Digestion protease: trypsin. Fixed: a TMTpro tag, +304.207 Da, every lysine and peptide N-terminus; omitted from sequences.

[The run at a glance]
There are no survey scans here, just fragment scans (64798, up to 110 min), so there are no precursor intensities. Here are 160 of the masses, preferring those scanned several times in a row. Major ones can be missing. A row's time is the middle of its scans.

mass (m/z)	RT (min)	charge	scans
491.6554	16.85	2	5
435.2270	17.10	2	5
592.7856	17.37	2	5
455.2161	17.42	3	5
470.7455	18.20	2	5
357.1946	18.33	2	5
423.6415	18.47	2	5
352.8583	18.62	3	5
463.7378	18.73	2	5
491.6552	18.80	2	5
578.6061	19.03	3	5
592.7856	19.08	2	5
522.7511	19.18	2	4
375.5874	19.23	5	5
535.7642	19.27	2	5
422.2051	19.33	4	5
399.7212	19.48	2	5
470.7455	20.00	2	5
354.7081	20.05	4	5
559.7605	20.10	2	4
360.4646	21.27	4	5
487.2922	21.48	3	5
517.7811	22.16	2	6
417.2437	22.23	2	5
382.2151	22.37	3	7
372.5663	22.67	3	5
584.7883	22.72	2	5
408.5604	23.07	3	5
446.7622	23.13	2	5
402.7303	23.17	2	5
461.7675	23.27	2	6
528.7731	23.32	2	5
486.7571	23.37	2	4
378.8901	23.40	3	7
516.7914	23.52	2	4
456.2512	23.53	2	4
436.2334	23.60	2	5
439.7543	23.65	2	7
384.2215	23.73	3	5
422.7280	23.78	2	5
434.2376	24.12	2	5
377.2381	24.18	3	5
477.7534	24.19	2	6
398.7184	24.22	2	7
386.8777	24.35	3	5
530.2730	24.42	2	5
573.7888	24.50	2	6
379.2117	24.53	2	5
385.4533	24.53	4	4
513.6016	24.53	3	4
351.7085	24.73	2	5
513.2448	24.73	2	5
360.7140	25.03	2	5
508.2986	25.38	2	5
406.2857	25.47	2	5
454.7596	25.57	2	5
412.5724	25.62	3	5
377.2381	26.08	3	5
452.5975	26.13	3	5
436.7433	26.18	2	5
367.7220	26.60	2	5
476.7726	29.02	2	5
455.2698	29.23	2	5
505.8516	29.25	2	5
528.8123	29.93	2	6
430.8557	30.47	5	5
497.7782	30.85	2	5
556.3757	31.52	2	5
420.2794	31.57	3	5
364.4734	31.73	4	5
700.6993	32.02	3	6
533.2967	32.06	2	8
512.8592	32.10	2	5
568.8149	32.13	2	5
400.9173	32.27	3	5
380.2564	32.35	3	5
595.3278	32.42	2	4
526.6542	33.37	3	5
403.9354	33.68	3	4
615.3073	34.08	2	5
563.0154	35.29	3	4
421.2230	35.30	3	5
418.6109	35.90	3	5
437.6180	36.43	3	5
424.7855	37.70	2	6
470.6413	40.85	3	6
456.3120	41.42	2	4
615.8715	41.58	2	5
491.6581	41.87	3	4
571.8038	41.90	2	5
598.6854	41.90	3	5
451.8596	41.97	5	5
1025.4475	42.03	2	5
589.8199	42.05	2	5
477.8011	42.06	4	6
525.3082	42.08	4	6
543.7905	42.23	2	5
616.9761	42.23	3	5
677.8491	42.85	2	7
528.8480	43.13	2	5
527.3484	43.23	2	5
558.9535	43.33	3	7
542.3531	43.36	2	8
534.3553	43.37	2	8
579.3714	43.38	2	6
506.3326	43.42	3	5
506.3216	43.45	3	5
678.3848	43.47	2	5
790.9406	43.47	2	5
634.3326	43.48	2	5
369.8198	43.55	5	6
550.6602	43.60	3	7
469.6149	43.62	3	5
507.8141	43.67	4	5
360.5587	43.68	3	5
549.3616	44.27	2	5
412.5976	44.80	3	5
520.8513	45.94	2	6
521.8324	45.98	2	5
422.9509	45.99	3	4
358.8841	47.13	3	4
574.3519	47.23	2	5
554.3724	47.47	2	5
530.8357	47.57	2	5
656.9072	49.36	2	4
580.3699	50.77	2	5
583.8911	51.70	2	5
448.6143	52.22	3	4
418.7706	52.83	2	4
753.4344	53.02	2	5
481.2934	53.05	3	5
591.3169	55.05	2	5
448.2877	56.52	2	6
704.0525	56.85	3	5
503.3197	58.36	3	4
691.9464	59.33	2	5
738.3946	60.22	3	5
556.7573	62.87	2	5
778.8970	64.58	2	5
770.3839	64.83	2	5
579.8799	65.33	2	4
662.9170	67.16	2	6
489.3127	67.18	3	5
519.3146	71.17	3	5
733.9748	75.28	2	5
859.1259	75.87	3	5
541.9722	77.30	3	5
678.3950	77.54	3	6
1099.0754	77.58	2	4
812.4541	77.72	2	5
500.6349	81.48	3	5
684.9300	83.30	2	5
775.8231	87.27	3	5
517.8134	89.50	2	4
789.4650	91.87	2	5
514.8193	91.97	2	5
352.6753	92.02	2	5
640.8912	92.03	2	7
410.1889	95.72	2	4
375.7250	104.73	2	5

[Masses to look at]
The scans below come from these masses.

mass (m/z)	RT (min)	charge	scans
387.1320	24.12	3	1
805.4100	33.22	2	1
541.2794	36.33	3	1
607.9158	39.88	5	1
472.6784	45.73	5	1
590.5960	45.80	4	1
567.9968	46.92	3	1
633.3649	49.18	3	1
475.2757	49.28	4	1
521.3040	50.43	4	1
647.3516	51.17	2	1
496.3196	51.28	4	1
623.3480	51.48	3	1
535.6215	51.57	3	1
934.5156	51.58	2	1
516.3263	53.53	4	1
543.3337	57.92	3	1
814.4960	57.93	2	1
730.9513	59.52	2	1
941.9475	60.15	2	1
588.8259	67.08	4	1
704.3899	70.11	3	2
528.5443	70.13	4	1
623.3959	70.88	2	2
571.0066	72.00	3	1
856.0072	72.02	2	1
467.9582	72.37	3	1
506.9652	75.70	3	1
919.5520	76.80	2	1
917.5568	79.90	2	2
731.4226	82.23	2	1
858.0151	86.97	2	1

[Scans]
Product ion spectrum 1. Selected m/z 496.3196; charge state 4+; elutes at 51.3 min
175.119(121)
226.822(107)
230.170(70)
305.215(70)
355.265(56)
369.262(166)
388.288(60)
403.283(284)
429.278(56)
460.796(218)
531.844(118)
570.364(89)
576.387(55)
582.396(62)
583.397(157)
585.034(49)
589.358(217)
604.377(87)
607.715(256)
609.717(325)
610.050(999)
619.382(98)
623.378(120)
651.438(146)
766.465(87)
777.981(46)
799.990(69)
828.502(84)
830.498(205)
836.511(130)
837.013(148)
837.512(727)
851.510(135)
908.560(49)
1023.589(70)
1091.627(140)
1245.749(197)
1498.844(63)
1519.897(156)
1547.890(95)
Leading candidate: KPLDDVKVR
How sure: confident, 99%
Runners-up: none found
Ion assignments:
* 175.119 = y1
* 403.283 = y4++
* 460.796 = y5++
* 1245.749 = y8
* 623.378 = y8++
* 369.262 = b1++
* 531.844 = b4++
* 589.358 = b5++
* 570.364 = b7+++
* 305.215 = intact tag

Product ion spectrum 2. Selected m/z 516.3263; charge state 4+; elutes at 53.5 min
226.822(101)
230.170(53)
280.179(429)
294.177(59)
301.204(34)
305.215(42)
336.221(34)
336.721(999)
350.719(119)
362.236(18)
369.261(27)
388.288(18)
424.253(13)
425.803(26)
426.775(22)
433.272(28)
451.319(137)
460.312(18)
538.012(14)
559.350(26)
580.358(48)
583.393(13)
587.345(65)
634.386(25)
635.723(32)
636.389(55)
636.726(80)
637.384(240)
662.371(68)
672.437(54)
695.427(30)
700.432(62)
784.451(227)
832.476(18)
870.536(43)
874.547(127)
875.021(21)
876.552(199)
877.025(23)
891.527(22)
Leading candidate: no confident match

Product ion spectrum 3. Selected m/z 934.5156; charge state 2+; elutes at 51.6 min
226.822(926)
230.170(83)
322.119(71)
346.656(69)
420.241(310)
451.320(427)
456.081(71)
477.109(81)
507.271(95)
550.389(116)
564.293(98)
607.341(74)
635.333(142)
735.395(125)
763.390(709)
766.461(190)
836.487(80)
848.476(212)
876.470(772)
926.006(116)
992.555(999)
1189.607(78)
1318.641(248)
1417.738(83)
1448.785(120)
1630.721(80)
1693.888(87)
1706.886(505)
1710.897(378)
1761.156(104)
Leading candidate: DSGAQLPESEVK
How sure: confident, 99%
Runners-up: none found
Ion assignments:
* 451.320 = y1
* 550.389 = y2
* 766.461 = y4
* 992.555 = y6
* 1448.785 = y11
* 420.241 = b1
* 507.271 = b2
* 564.293 = b3
* 635.333 = b4
* 763.390 = b5
* 876.470 = b6
* 1189.607 = b9
* 1318.641 = b10
* 735.395 = a5
* 848.476 = a6
* 926.006 = p-NH3++

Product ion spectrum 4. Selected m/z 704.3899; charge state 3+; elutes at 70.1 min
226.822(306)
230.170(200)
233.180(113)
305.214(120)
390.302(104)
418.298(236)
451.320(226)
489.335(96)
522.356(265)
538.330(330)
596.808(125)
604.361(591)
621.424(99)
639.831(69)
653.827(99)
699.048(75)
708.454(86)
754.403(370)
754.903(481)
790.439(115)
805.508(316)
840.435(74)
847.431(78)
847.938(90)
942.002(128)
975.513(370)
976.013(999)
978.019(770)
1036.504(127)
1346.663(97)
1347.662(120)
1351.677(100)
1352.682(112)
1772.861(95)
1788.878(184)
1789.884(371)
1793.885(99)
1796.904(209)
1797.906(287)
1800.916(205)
Leading candidate: LADWMDRNPSVAK
How sure: confident, 99%
Runners-up: none found
Ion assignments:
* 451.320 = y1
* 522.356 = y2
* 621.424 = y3
* 708.454 = y4
* 805.508 = y5
* 538.330 = y7++
* 754.403 = y10++
* 847.431 = y12++
* 418.298 = b1
* 489.335 = b2
* 604.361 = b3
* 790.439 = b4
* 1036.504 = b6
* 596.808 = b7++
* 653.827 = b8++
* 390.302 = a1
* 305.214 = intact tag
* 754.903 = y10++ 13C
* 847.938 = y12++ 13C

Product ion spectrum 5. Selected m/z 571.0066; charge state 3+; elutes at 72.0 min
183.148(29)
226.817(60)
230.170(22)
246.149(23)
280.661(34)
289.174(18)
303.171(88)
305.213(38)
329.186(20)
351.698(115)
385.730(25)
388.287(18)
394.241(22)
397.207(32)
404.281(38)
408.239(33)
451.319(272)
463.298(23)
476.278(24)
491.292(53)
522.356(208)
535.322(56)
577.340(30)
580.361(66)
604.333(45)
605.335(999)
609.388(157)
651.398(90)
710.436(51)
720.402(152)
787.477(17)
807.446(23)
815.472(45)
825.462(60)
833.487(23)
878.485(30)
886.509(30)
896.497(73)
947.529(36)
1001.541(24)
Leading candidate: VMANLNIAEK
How sure: confident, 99%
Runners-up: none found
Ion assignments:
* 451.319 = y1
* 580.361 = y2
* 651.398 = y3
* 404.281 = b1
* 535.322 = b2
* 720.402 = b4
* 833.487 = b5
* 947.529 = b6
* 815.472 = b5-H2O
* 305.213 = intact tag
Probably mixed in: WNPLADTSAK [z=3] - y2 522.356, b2 605.335, y3 609.388, y4 710.436, y5 825.462, b5 886.509, y6 896.497, b6 1001.541

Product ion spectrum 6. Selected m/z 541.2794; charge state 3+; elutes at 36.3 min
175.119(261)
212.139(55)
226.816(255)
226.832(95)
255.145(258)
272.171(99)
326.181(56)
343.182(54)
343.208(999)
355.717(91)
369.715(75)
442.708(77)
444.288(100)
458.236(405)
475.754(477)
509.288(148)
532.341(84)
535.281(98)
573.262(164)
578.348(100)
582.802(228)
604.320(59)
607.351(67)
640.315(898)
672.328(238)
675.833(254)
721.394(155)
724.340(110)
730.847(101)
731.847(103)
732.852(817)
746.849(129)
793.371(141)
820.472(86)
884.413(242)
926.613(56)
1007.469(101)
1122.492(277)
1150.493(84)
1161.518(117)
Leading candidate: RYNPDVDDAPR
How sure: confident, 99%
Runners-up: none found
Ion assignments:
* 175.119 = y1
* 272.171 = y2
* 343.208 = y3
* 458.236 = y4
* 573.262 = y5
* 672.328 = y6
* 884.413 = y8
* 442.708 = y8++
* 1161.518 = y10
* 369.715 = b3++
* 475.754 = b5++
* 582.802 = b7++
* 640.315 = b8++
* 675.833 = b9++
* 255.145 = y2-NH3
* 326.181 = y3-NH3
* 607.351 = b2-NH3
* 721.394 = b3-NH3
* 535.281 = p-H2O+++

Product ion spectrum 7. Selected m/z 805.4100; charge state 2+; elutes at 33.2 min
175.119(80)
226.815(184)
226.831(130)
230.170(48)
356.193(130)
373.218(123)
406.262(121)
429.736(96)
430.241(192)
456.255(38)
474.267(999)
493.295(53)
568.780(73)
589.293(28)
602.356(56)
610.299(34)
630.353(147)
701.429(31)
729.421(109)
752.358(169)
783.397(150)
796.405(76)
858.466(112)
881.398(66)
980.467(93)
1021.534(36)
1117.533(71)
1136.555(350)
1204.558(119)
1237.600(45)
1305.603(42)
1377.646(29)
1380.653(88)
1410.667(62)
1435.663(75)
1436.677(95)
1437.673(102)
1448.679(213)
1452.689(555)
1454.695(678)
Leading candidate: TSHVEYDTPTR
How sure: confident, 99%
Runners-up: none found
Ion assignments:
* 175.119 = y1
* 373.218 = y3
* 474.267 = y4
* 589.293 = y5
* 752.358 = y6
* 881.398 = y7
* 980.467 = y8
* 1117.533 = y9
* 1204.558 = y10
* 406.262 = b1
* 493.295 = b2
* 630.353 = b3
* 729.421 = b4
* 858.466 = b5
* 429.736 = b5++
* 1021.534 = b6
* 1136.555 = b7
* 568.780 = b7++
* 1237.600 = b8
* 356.193 = y3-NH3
* 456.255 = y4-H2O
* 610.299 = b8-H2O++
* 602.356 = a3
* 701.429 = a4
* 796.405 = p-H2O++

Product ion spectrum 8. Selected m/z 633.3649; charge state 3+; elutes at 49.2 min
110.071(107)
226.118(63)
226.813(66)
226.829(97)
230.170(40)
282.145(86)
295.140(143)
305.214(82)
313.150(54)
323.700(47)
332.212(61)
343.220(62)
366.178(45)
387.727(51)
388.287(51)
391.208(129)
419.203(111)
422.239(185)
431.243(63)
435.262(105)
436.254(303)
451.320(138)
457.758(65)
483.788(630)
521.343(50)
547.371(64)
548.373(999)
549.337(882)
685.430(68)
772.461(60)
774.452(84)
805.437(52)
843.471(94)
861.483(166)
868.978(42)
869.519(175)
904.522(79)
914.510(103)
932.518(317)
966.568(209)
Leading candidate: MLPQSAPPSHPK
How sure: confident, 99%
Runners-up: none found
Ion assignments:
* 451.320 = y1
* 548.373 = y2
* 685.430 = y3
* 343.220 = y3++
* 772.461 = y4
* 869.519 = y5
* 435.262 = y5++
* 966.568 = y6
* 483.788 = y6++
* 436.254 = b1
* 549.337 = b2
* 774.452 = b4
* 861.483 = b5
* 932.518 = b6
* 843.471 = b5-H2O
* 914.510 = b6-H2O
* 521.343 = a2
* 904.522 = a6
* 226.118 = internal-PQ
* 282.145 = internal-PPS
* 295.140 = internal-PQS-H2O
* 313.150 = internal-PQS
* 419.203 = internal-PPSH
* 110.071 = immonium H
* 305.214 = intact tag

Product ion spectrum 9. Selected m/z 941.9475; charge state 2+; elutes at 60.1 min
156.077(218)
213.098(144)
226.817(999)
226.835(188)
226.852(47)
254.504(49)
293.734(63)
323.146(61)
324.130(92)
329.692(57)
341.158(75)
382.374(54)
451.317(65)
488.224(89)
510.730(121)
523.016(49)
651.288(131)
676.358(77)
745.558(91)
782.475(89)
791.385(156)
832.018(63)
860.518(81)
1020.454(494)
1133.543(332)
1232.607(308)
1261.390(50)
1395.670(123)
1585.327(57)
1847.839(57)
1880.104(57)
Leading candidate: NEQDGGDLVYFQGH
How sure: confident, 99%
Runners-up: none found
Ion assignments:
* 156.077 = y1
* 213.098 = y2
* 341.158 = y3
* 488.224 = y4
* 651.288 = y5
* 676.358 = b3
* 791.385 = b4
* 1020.454 = b7
* 1133.543 = b8
* 1232.607 = b9
* 1395.670 = b10
* 323.146 = y3-H2O
* 324.130 = y3-NH3

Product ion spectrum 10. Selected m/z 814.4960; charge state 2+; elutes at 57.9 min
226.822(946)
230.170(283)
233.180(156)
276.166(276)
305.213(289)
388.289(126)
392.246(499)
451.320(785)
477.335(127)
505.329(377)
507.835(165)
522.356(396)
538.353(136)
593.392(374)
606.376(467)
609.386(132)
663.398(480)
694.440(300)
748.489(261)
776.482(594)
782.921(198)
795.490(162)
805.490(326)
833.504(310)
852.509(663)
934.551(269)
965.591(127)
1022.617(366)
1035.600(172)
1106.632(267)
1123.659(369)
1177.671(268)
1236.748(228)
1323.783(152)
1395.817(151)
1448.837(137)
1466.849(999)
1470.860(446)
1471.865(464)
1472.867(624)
Leading candidate: SLTGIGTTAAK
How sure: confident, 99%
Runners-up: none found
Ion assignments:
* 451.320 = y1
* 522.356 = y2
* 593.392 = y3
* 694.440 = y4
* 795.490 = y5
* 852.509 = y6
* 965.591 = y7
* 1022.617 = y8
* 1123.659 = y9
* 1236.748 = y10
* 392.246 = b1
* 505.329 = b2
* 606.376 = b3
* 663.398 = b4
* 776.482 = b5
* 833.504 = b6
* 934.551 = b7
* 1035.600 = b8
* 1106.632 = b9
* 1177.671 = b10
* 477.335 = a2
* 748.489 = a5
* 805.490 = p-H2O++
* 305.213 = intact tag

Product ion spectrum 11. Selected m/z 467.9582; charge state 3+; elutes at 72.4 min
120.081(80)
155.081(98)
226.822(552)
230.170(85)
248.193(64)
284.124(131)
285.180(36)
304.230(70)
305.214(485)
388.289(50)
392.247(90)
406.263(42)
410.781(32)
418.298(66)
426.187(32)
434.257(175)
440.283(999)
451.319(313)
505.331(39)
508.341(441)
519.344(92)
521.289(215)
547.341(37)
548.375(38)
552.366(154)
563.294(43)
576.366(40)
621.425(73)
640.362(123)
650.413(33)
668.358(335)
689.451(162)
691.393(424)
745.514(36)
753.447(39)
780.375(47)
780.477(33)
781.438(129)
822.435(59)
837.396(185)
Leading candidate: SEFLLGK
How sure: confident, 98%
Runners-up: none found
Ion assignments:
* 451.319 = y1
* 508.341 = y2
* 621.425 = y3
* 392.247 = b1
* 521.289 = b2
* 668.358 = b3
* 781.438 = b4
* 640.362 = a3
* 753.447 = a4
* 120.081 = immonium F
* 305.214 = intact tag

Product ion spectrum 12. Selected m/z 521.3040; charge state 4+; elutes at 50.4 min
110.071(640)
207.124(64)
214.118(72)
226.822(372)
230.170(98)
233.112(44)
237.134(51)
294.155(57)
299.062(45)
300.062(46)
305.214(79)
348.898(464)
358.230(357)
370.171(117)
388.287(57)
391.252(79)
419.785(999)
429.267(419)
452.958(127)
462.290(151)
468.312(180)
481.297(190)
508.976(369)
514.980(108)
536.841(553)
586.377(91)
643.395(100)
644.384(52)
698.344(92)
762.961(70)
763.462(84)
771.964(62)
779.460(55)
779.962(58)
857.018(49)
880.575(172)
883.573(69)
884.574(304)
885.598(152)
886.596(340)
Leading candidate: TKPHVNVGTIGHVD
How sure: confident, 99%
Runners-up: none found
Ion assignments:
* 233.112 = y2
* 370.171 = y3
* 698.344 = y7
* 419.785 = b2++
* 468.312 = b3++
* 536.841 = b4++
* 358.230 = b4+++
* 586.377 = b5++
* 391.252 = b5+++
* 643.395 = b6++
* 429.267 = b6+++
* 462.290 = b7+++
* 481.297 = b8+++
* 771.964 = b9++
* 514.980 = b9+++
* 857.018 = b11++
* 762.961 = b9-H2O++
* 214.118 = internal-VN
* 237.134 = internal-HV
* 294.155 = internal-GHV
* 110.071 = immonium H
* 305.214 = intact tag
* 763.462 = b9-H2O++ 13C

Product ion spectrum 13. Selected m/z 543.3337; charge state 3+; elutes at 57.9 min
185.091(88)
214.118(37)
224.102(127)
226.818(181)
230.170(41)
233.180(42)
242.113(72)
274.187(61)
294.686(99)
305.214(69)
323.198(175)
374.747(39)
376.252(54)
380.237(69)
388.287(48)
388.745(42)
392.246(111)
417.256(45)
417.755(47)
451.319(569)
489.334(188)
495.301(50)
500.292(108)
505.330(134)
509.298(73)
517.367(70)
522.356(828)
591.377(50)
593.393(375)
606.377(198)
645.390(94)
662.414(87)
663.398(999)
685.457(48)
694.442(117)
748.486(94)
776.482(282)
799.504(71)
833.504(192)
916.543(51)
The same neutral mass as scan 10, in a different charge state and at about the same time. Shared peaks include scan 10's b3, b4, b5, b6, y1, y2, y3 and y4.
Leading candidate: SLTGIGTTAAK
How sure: confident, 99%
Runners-up: none found
Ion assignments:
* 451.319 = y1
* 522.356 = y2
* 593.393 = y3
* 694.442 = y4
* 392.246 = b1
* 505.330 = b2
* 606.377 = b3
* 663.398 = b4
* 776.482 = b5
* 833.504 = b6
* 417.755 = y6-H2O++
* 645.390 = b4-H2O
* 916.543 = b7-H2O
* 748.486 = a5
* 305.214 = intact tag

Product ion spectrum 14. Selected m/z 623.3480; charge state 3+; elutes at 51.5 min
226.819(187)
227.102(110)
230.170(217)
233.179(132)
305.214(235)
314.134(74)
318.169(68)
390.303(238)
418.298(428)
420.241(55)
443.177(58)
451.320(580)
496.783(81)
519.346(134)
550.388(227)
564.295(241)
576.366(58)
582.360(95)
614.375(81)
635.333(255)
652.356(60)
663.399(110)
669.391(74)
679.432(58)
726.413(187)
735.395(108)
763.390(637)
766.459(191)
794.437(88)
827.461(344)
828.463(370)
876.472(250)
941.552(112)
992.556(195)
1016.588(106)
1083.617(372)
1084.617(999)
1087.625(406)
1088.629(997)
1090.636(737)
Same neutral mass as scan 3, in a different charge state and at about the same time. Shared peaks include scan 3's b3, b4, b5, b6, y1, y2, y4 and y6.
Leading candidate: DSGAQLPESEVK
How sure: confident, 99%
Runners-up: none found
Ion assignments:
* 451.320 = y1
* 550.388 = y2
* 679.432 = y3
* 766.459 = y4
* 992.556 = y6
* 496.783 = y6++
* 420.241 = b1
* 564.295 = b3
* 635.333 = b4
* 763.390 = b5
* 876.472 = b6
* 1087.625 = y7-H2O
* 735.395 = a5
* 227.102 = internal-PE
* 314.134 = internal-PES
* 443.177 = internal-PESE
* 305.214 = intact tag

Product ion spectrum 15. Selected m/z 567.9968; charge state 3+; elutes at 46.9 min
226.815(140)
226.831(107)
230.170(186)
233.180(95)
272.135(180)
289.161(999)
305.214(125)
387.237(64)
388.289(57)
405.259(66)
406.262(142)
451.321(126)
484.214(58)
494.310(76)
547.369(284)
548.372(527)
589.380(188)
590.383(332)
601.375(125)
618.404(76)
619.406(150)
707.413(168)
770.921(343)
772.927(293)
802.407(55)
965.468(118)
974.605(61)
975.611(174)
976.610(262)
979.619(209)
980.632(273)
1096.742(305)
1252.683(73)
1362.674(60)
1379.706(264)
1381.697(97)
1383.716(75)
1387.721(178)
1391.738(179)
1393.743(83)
Leading candidate: KYSLTPDNR
How sure: confident, 99%
Runners-up: none found
Ion assignments:
* 289.161 = y2
* 802.407 = y7
* 965.468 = y8
* 494.310 = b3++
* 601.375 = b5++
* 707.413 = b7++
* 272.135 = y2-NH3
* 484.214 = y4-NH3
* 305.214 = intact tag

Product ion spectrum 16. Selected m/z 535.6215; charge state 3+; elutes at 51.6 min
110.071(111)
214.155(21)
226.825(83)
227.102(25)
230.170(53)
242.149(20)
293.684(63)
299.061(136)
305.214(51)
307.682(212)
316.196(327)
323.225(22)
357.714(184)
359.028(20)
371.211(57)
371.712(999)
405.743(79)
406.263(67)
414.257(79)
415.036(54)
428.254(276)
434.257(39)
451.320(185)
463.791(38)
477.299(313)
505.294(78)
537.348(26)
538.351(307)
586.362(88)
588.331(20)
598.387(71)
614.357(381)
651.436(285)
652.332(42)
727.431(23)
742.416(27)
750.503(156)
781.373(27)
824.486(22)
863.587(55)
Leading candidate: EAM(ox)EPEFK
How sure: confident, 99%
Runners-up: none found
Ion assignments:
* 451.320 = y1
* 598.387 = y2
* 727.431 = y3
* 824.486 = y4
* 434.257 = b1
* 505.294 = b2
* 652.332 = b3
* 781.373 = b4
* 588.331 = b3-CH4SO
* 406.263 = a1
* 477.299 = a2
* 305.214 = intact tag

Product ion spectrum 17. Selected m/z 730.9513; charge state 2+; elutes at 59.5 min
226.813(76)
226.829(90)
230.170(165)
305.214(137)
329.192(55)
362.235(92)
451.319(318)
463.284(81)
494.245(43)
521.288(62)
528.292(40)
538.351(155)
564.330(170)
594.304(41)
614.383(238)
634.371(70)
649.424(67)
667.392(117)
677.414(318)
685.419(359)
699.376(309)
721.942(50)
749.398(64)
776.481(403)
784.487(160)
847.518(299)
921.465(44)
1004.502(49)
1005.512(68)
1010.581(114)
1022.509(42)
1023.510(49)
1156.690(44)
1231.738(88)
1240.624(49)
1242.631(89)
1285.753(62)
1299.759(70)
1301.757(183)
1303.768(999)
Leading candidate: GTTLVAYK
How sure: confident, 99%
Runners-up: none found
Ion assignments:
* 451.319 = y1
* 614.383 = y2
* 685.419 = y3
* 784.487 = y4
* 362.235 = b1
* 463.284 = b2
* 564.330 = b3
* 677.414 = b4
* 776.481 = b5
* 847.518 = b6
* 1010.581 = b7
* 721.942 = p-H2O++
* 305.214 = intact tag

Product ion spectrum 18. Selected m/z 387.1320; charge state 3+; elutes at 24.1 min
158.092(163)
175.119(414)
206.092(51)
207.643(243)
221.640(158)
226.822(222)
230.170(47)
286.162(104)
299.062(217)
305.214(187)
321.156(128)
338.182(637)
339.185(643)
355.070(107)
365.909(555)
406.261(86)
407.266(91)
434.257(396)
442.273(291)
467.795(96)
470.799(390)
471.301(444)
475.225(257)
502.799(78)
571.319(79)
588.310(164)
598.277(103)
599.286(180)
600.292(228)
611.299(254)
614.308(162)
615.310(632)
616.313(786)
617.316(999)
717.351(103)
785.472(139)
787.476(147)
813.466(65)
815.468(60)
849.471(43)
Leading candidate: not identified

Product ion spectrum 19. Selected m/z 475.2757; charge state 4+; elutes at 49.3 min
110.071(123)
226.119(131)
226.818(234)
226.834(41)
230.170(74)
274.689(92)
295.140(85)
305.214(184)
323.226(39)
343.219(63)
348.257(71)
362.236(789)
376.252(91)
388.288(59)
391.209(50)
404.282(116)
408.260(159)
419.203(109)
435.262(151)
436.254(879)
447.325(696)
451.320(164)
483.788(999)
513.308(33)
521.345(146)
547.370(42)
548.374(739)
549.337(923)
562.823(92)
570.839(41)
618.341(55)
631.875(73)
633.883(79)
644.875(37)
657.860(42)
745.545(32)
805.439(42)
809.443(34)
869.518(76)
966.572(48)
Same neutral mass as scan 8, at another charge and at about the same time. Shared peaks include that scan's b2, y1, y2, y3++, y5, y5++, y6 and y6++.
Leading candidate: MLPQSAPPSHPK
How sure: confident, 99%
Runners-up: none found
Ion assignments:
* 451.320 = y1
* 548.374 = y2
* 274.689 = y2++
* 343.219 = y3++
* 869.518 = y5
* 435.262 = y5++
* 966.572 = y6
* 483.788 = y6++
* 562.823 = y8++
* 436.254 = b1
* 549.337 = b2
* 618.341 = y9-NH3++
* 408.260 = a1
* 521.345 = a2
* 226.119 = internal-PQ
* 419.203 = internal-PPSH
* 110.071 = immonium H
* 305.214 = intact tag

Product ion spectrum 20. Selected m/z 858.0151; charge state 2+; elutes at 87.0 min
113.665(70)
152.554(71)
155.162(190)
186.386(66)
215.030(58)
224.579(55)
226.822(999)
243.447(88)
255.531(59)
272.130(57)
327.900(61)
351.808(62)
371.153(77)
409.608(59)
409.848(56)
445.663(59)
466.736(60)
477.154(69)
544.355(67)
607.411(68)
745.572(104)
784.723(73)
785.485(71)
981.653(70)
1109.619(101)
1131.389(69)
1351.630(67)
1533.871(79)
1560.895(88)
Leading candidate: no confident match

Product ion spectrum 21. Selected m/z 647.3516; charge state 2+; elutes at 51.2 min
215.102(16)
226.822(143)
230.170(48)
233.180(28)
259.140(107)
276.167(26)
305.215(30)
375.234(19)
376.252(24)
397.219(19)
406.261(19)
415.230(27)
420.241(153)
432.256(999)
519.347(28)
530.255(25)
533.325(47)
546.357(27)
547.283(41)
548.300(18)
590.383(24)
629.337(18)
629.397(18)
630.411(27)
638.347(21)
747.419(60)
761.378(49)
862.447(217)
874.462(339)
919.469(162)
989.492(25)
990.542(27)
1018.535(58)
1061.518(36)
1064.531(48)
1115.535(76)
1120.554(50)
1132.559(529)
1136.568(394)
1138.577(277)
Leading candidate: DLDVDGVTR
How sure: confident, 99%
Runners-up: none found
Ion assignments:
* 276.167 = y2
* 375.234 = y3
* 432.256 = y4
* 547.283 = y5
* 761.378 = y7
* 874.462 = y8
* 420.241 = b1
* 533.325 = b2
* 747.419 = b4
* 862.447 = b5
* 919.469 = b6
* 1018.535 = b7
* 259.140 = y2-NH3
* 415.230 = y4-NH3
* 530.255 = y5-NH3
* 990.542 = a7
* 638.347 = p-H2O++
* 215.102 = internal-DV
* 305.215 = intact tag

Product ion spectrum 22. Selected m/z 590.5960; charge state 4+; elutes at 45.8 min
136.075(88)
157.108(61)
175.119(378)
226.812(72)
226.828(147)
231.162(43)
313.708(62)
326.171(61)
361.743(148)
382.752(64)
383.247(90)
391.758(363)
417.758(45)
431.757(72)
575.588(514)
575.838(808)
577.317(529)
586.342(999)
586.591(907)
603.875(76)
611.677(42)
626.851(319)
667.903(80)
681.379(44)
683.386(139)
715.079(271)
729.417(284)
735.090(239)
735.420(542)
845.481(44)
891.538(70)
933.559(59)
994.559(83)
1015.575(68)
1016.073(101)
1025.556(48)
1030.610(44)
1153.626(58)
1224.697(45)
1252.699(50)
Leading candidate: RVGGSTYQVPVEVRPVRR
How sure: fairly confident, 90%
Runners-up: none found
Ion assignments:
* 175.119 = y1
* 391.758 = y6++
* 603.875 = y10++
* 667.903 = y11++
* 231.162 = b1++
* 431.757 = b6++
* 1153.626 = b8
* 577.317 = b8++
* 1252.699 = b9
* 626.851 = b9++
* 611.677 = b14+++
* 157.108 = y1-H2O
* 383.247 = y6-NH3++
* 845.481 = b6-NH3
* 1224.697 = a9
* 586.342 = p-NH3++++
* 326.171 = internal-PVE
* 136.075 = immonium Y
* 586.591 = p-NH3++++ 13C

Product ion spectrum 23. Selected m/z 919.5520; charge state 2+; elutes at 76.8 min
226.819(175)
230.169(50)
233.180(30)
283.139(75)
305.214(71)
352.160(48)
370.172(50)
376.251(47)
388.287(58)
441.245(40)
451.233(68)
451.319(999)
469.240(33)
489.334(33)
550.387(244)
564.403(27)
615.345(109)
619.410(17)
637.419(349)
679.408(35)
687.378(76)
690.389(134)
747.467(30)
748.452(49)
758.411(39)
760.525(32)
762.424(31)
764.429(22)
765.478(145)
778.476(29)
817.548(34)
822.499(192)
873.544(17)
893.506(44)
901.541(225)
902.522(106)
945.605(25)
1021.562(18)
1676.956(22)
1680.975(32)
Leading candidate: AIW(kyn)VDQGPVLK
How sure: fairly confident, 90%
Runners-up: none found
Ion assignments:
* 451.319 = y1
* 564.403 = y2
* 760.525 = y4
* 817.548 = y5
* 945.605 = y6
* 376.251 = b1
* 489.334 = b2
* 679.408 = b3
* 778.476 = b4
* 893.506 = b5
* 1021.562 = b6
* 283.139 = internal-QGP
* 305.214 = intact tag

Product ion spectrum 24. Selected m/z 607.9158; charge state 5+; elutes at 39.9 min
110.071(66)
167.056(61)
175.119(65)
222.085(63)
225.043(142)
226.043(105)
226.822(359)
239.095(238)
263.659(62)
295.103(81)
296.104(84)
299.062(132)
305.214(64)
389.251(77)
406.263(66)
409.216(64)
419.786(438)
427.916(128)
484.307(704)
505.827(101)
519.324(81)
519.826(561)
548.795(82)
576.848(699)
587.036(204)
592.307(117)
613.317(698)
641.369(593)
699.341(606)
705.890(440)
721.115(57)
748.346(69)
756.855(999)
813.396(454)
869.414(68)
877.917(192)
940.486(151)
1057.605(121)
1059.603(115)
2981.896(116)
Leading candidate: TKEANEEIDGDERPETSHLTR
How sure: confident, 99%
Runners-up: none found
Ion assignments:
* 175.119 = y1
* 389.251 = y3
* 263.659 = y4++
* 940.486 = y8
* 548.795 = y9++
* 613.317 = y10++
* 409.216 = y10+++
* 699.341 = y12++
* 756.855 = y13++
* 813.396 = y14++
* 877.917 = y15++
* 406.263 = b1
* 419.786 = b2++
* 484.307 = b3++
* 519.826 = b4++
* 576.848 = b5++
* 641.369 = b6++
* 705.890 = b7++
* 748.346 = y13-NH3++
* 869.414 = y15-NH3++
* 110.071 = immonium H
* 305.214 = intact tag

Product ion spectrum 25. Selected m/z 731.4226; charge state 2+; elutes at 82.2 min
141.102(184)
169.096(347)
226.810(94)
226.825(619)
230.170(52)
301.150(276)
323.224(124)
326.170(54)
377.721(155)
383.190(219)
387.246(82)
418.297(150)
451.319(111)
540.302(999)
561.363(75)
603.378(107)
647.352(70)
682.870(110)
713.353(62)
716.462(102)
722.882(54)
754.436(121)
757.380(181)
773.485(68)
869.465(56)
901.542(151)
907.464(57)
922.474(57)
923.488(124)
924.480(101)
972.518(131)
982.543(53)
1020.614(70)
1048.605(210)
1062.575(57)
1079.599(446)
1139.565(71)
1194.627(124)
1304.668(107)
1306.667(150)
Leading candidate: IQGIGAGFIPAN
How sure: confident, 99%
Runners-up: none found
Ion assignments:
* 301.150 = y3
* 418.297 = b1
* 603.378 = b3
* 716.462 = b4
* 773.485 = b5
* 901.542 = b7
* 1048.605 = b8
* 1020.614 = a8

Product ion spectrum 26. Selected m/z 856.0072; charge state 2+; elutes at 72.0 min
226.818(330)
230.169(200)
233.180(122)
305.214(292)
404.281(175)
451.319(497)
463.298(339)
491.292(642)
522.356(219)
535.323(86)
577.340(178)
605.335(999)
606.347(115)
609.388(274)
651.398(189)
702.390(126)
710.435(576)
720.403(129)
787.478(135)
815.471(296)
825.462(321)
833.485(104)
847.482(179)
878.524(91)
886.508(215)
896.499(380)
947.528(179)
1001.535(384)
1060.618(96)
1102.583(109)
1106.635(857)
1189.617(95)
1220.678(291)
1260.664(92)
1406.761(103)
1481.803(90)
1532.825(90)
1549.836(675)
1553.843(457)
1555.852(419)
The same neutral mass as scan 5, in a different charge state and at about the same time. Recurring here: that scan's b1, b2, b4, b5, b6, y1 and y3.
Leading candidate: VMANLNIAEK
How sure: confident, 98%
Runners-up: none found
Ion assignments:
* 451.319 = y1
* 651.398 = y3
* 878.524 = y5
* 404.281 = b1
* 535.323 = b2
* 720.403 = b4
* 833.485 = b5
* 947.528 = b6
* 1060.618 = b7
* 702.390 = b4-H2O
* 815.471 = b5-H2O
* 305.214 = intact tag

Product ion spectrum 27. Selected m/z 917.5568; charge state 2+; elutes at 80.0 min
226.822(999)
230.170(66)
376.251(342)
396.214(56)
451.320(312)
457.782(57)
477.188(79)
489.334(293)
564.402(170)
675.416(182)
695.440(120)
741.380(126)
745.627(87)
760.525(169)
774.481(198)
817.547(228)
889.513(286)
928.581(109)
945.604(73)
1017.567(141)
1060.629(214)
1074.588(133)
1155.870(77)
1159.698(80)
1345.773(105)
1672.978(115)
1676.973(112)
Relative to scan 23, the neutral mass is about 3.99 Da lighter. Recurring here: that scan's b1, b2, y1, y2, y4, y5 and y6. Moved by the same mass: scan 23's b3 to 675.416, b4 to 774.481, b5 to 889.513, b6 to 1017.567.
Leading candidate: AIWVDQGPVLK
How sure: confident, 99%
Runners-up: none found
Ion assignments:
* 451.320 = y1
* 564.402 = y2
* 760.525 = y4
* 817.547 = y5
* 945.604 = y6
* 1060.629 = y7
* 1159.698 = y8
* 1345.773 = y9
* 376.251 = b1
* 489.334 = b2
* 675.416 = b3
* 774.481 = b4
* 889.513 = b5
* 1017.567 = b6
* 1074.588 = b7
* 928.581 = y6-NH3

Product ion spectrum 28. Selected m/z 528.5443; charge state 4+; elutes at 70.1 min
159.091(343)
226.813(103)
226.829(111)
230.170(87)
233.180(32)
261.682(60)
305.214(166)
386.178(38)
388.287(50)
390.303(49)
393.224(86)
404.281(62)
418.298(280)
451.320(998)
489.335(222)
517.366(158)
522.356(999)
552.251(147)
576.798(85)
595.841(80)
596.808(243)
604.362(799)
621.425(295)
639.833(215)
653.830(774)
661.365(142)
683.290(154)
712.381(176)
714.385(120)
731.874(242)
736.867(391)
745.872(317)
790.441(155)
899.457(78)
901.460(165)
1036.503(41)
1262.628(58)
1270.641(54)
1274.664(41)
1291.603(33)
Same neutral mass as scan 4, in a different charge state and at about the same time. The peaks in common include that scan's b3, b4, b6, b7++, b8++, y1, y2 and y3.
Leading candidate: LADWMDRNPSVAK
How sure: confident, 99%
Runners-up: none found
Ion assignments:
* 451.320 = y1
* 522.356 = y2
* 261.682 = y2++
* 621.425 = y3
* 595.841 = y8++
* 661.365 = y9++
* 418.298 = b1
* 489.335 = b2
* 604.362 = b3
* 790.441 = b4
* 1036.503 = b6
* 596.808 = b7++
* 653.830 = b8++
* 745.872 = b10++
* 736.867 = b10-H2O++
* 390.303 = a1
* 386.178 = internal-DRN
* 159.091 = immonium W
* 305.214 = intact tag

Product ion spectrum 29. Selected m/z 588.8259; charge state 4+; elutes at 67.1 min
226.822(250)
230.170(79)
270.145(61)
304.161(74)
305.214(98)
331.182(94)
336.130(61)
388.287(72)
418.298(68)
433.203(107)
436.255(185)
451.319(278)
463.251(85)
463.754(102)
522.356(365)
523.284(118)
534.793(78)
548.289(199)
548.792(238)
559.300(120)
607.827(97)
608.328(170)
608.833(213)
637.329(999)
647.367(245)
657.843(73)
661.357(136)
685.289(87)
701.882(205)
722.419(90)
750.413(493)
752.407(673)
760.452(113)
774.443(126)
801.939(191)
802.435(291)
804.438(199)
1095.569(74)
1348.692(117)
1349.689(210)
Leading candidate: MSNLVTSVVKHDEER
How sure: confident, 99%
Runners-up: none found
Ion assignments:
* 304.161 = y2
* 433.203 = y3
* 685.289 = y5
* 559.300 = y6++
* 608.833 = y7++
* 701.882 = y9++
* 752.407 = y10++
* 801.939 = y11++
* 436.255 = b1
* 523.284 = b2
* 637.329 = b3
* 750.413 = b4
* 722.419 = a4
* 305.214 = intact tag
* 802.435 = y11++ 13C

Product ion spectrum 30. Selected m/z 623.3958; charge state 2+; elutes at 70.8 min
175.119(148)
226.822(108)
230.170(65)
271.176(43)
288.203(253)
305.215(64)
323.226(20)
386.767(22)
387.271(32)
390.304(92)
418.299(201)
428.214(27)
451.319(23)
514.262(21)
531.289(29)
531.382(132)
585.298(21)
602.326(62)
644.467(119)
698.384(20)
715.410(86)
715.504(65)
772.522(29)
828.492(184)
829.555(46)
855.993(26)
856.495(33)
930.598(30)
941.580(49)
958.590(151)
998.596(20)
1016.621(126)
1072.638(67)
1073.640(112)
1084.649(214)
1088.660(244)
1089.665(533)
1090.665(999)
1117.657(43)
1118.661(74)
Leading candidate: IILAGGELR
How sure: confident, 99%
Runners-up: none found
Ion assignments:
* 175.119 = y1
* 288.203 = y2
* 531.289 = y5
* 602.326 = y6
* 715.410 = y7
* 828.492 = y8
* 418.299 = b1
* 531.382 = b2
* 644.467 = b3
* 715.504 = b4
* 772.522 = b5
* 958.590 = b7
* 271.176 = y2-NH3
* 514.262 = y5-NH3
* 585.298 = y6-NH3
* 698.384 = y7-NH3
* 390.304 = a1
* 930.598 = a7
* 305.215 = intact tag

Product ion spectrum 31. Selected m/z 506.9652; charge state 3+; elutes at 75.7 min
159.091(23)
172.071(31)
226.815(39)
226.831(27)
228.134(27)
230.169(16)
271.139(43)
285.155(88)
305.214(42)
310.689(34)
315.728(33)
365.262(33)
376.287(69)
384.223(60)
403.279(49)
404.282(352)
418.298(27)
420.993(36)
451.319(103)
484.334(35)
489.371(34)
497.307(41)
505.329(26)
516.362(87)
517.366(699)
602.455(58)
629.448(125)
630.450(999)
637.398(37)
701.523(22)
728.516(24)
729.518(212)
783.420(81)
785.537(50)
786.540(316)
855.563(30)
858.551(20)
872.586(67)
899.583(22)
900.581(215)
Leading candidate: LSYDVWK
How sure: fairly confident, 90%
Runners-up: none found
Ion assignments:
* 451.319 = y1
* 637.398 = y2
* 418.298 = b1
* 505.329 = b2
* 783.420 = b4
* 310.689 = y2-NH3++
* 159.091 = immonium W
* 305.214 = intact tag

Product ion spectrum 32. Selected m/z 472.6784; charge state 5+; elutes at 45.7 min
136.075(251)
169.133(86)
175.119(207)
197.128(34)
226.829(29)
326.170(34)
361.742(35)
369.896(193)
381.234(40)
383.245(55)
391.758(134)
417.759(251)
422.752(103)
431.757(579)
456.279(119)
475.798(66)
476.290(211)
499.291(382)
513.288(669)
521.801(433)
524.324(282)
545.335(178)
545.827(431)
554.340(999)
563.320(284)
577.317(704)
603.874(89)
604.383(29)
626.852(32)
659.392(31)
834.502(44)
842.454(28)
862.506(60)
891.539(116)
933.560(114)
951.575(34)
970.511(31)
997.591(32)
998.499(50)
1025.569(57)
Same neutral mass as scan 22, in a different charge state and at about the same time. Shared peaks include that scan's b6++, b8++, b9++, y1, y6++ and y10++.
Leading candidate: RVGGSTYQVPVEVRPVRR
How sure: fairly confident, 90%
Runners-up: none found
Ion assignments:
* 175.119 = y1
* 391.758 = y6++
* 456.279 = y7++
* 554.340 = y9++
* 369.896 = y9+++
* 603.874 = y10++
* 381.234 = b5++
* 862.506 = b6
* 431.757 = b6++
* 1025.569 = b7
* 513.288 = b7++
* 577.317 = b8++
* 626.852 = b9++
* 383.245 = y6-NH3++
* 545.335 = y9-H2O++
* 545.827 = y9-NH3++
* 659.392 = y11-NH3++
* 422.752 = b6-H2O++
* 169.133 = internal-VP-CO
* 197.128 = internal-VP
* 326.170 = internal-PVE
* 136.075 = immonium Y

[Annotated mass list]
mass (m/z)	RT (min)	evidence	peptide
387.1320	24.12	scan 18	not assigned
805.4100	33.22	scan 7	TSHVEYDTPTR
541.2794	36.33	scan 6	RYNPDVDDAPR
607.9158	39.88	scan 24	TKEANEEIDGDERPETSHLTR
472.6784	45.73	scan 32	RVGGSTYQVPVEVRPVRR
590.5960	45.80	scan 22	RVGGSTYQVPVEVRPVRR
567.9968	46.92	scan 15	KYSLTPDNR
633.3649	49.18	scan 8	MLPQSAPPSHPK
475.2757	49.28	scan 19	MLPQSAPPSHPK
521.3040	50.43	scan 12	TKPHVNVGTIGHVD
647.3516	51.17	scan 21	DLDVDGVTR
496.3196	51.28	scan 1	KPLDDVKVR
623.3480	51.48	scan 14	DSGAQLPESEVK
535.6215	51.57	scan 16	EAM(ox)EPEFK
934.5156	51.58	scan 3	DSGAQLPESEVK
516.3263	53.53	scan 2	not assigned
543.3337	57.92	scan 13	SLTGIGTTAAK
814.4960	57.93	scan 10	SLTGIGTTAAK
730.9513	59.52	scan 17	GTTLVAYK
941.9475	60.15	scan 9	NEQDGGDLVYFQGH
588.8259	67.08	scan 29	MSNLVTSVVKHDEER
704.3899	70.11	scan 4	LADWMDRNPSVAK
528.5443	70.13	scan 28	LADWMDRNPSVAK
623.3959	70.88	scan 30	IILAGGELR
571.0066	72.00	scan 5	VMANLNIAEK
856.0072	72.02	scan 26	VMANLNIAEK
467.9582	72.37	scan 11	SEFLLGK
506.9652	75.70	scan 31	LSYDVWK
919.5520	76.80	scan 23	AIW(kyn)VDQGPVLK
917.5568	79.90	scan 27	AIWVDQGPVLK
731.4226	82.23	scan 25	IQGIGAGFIPAN
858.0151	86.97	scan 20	not assigned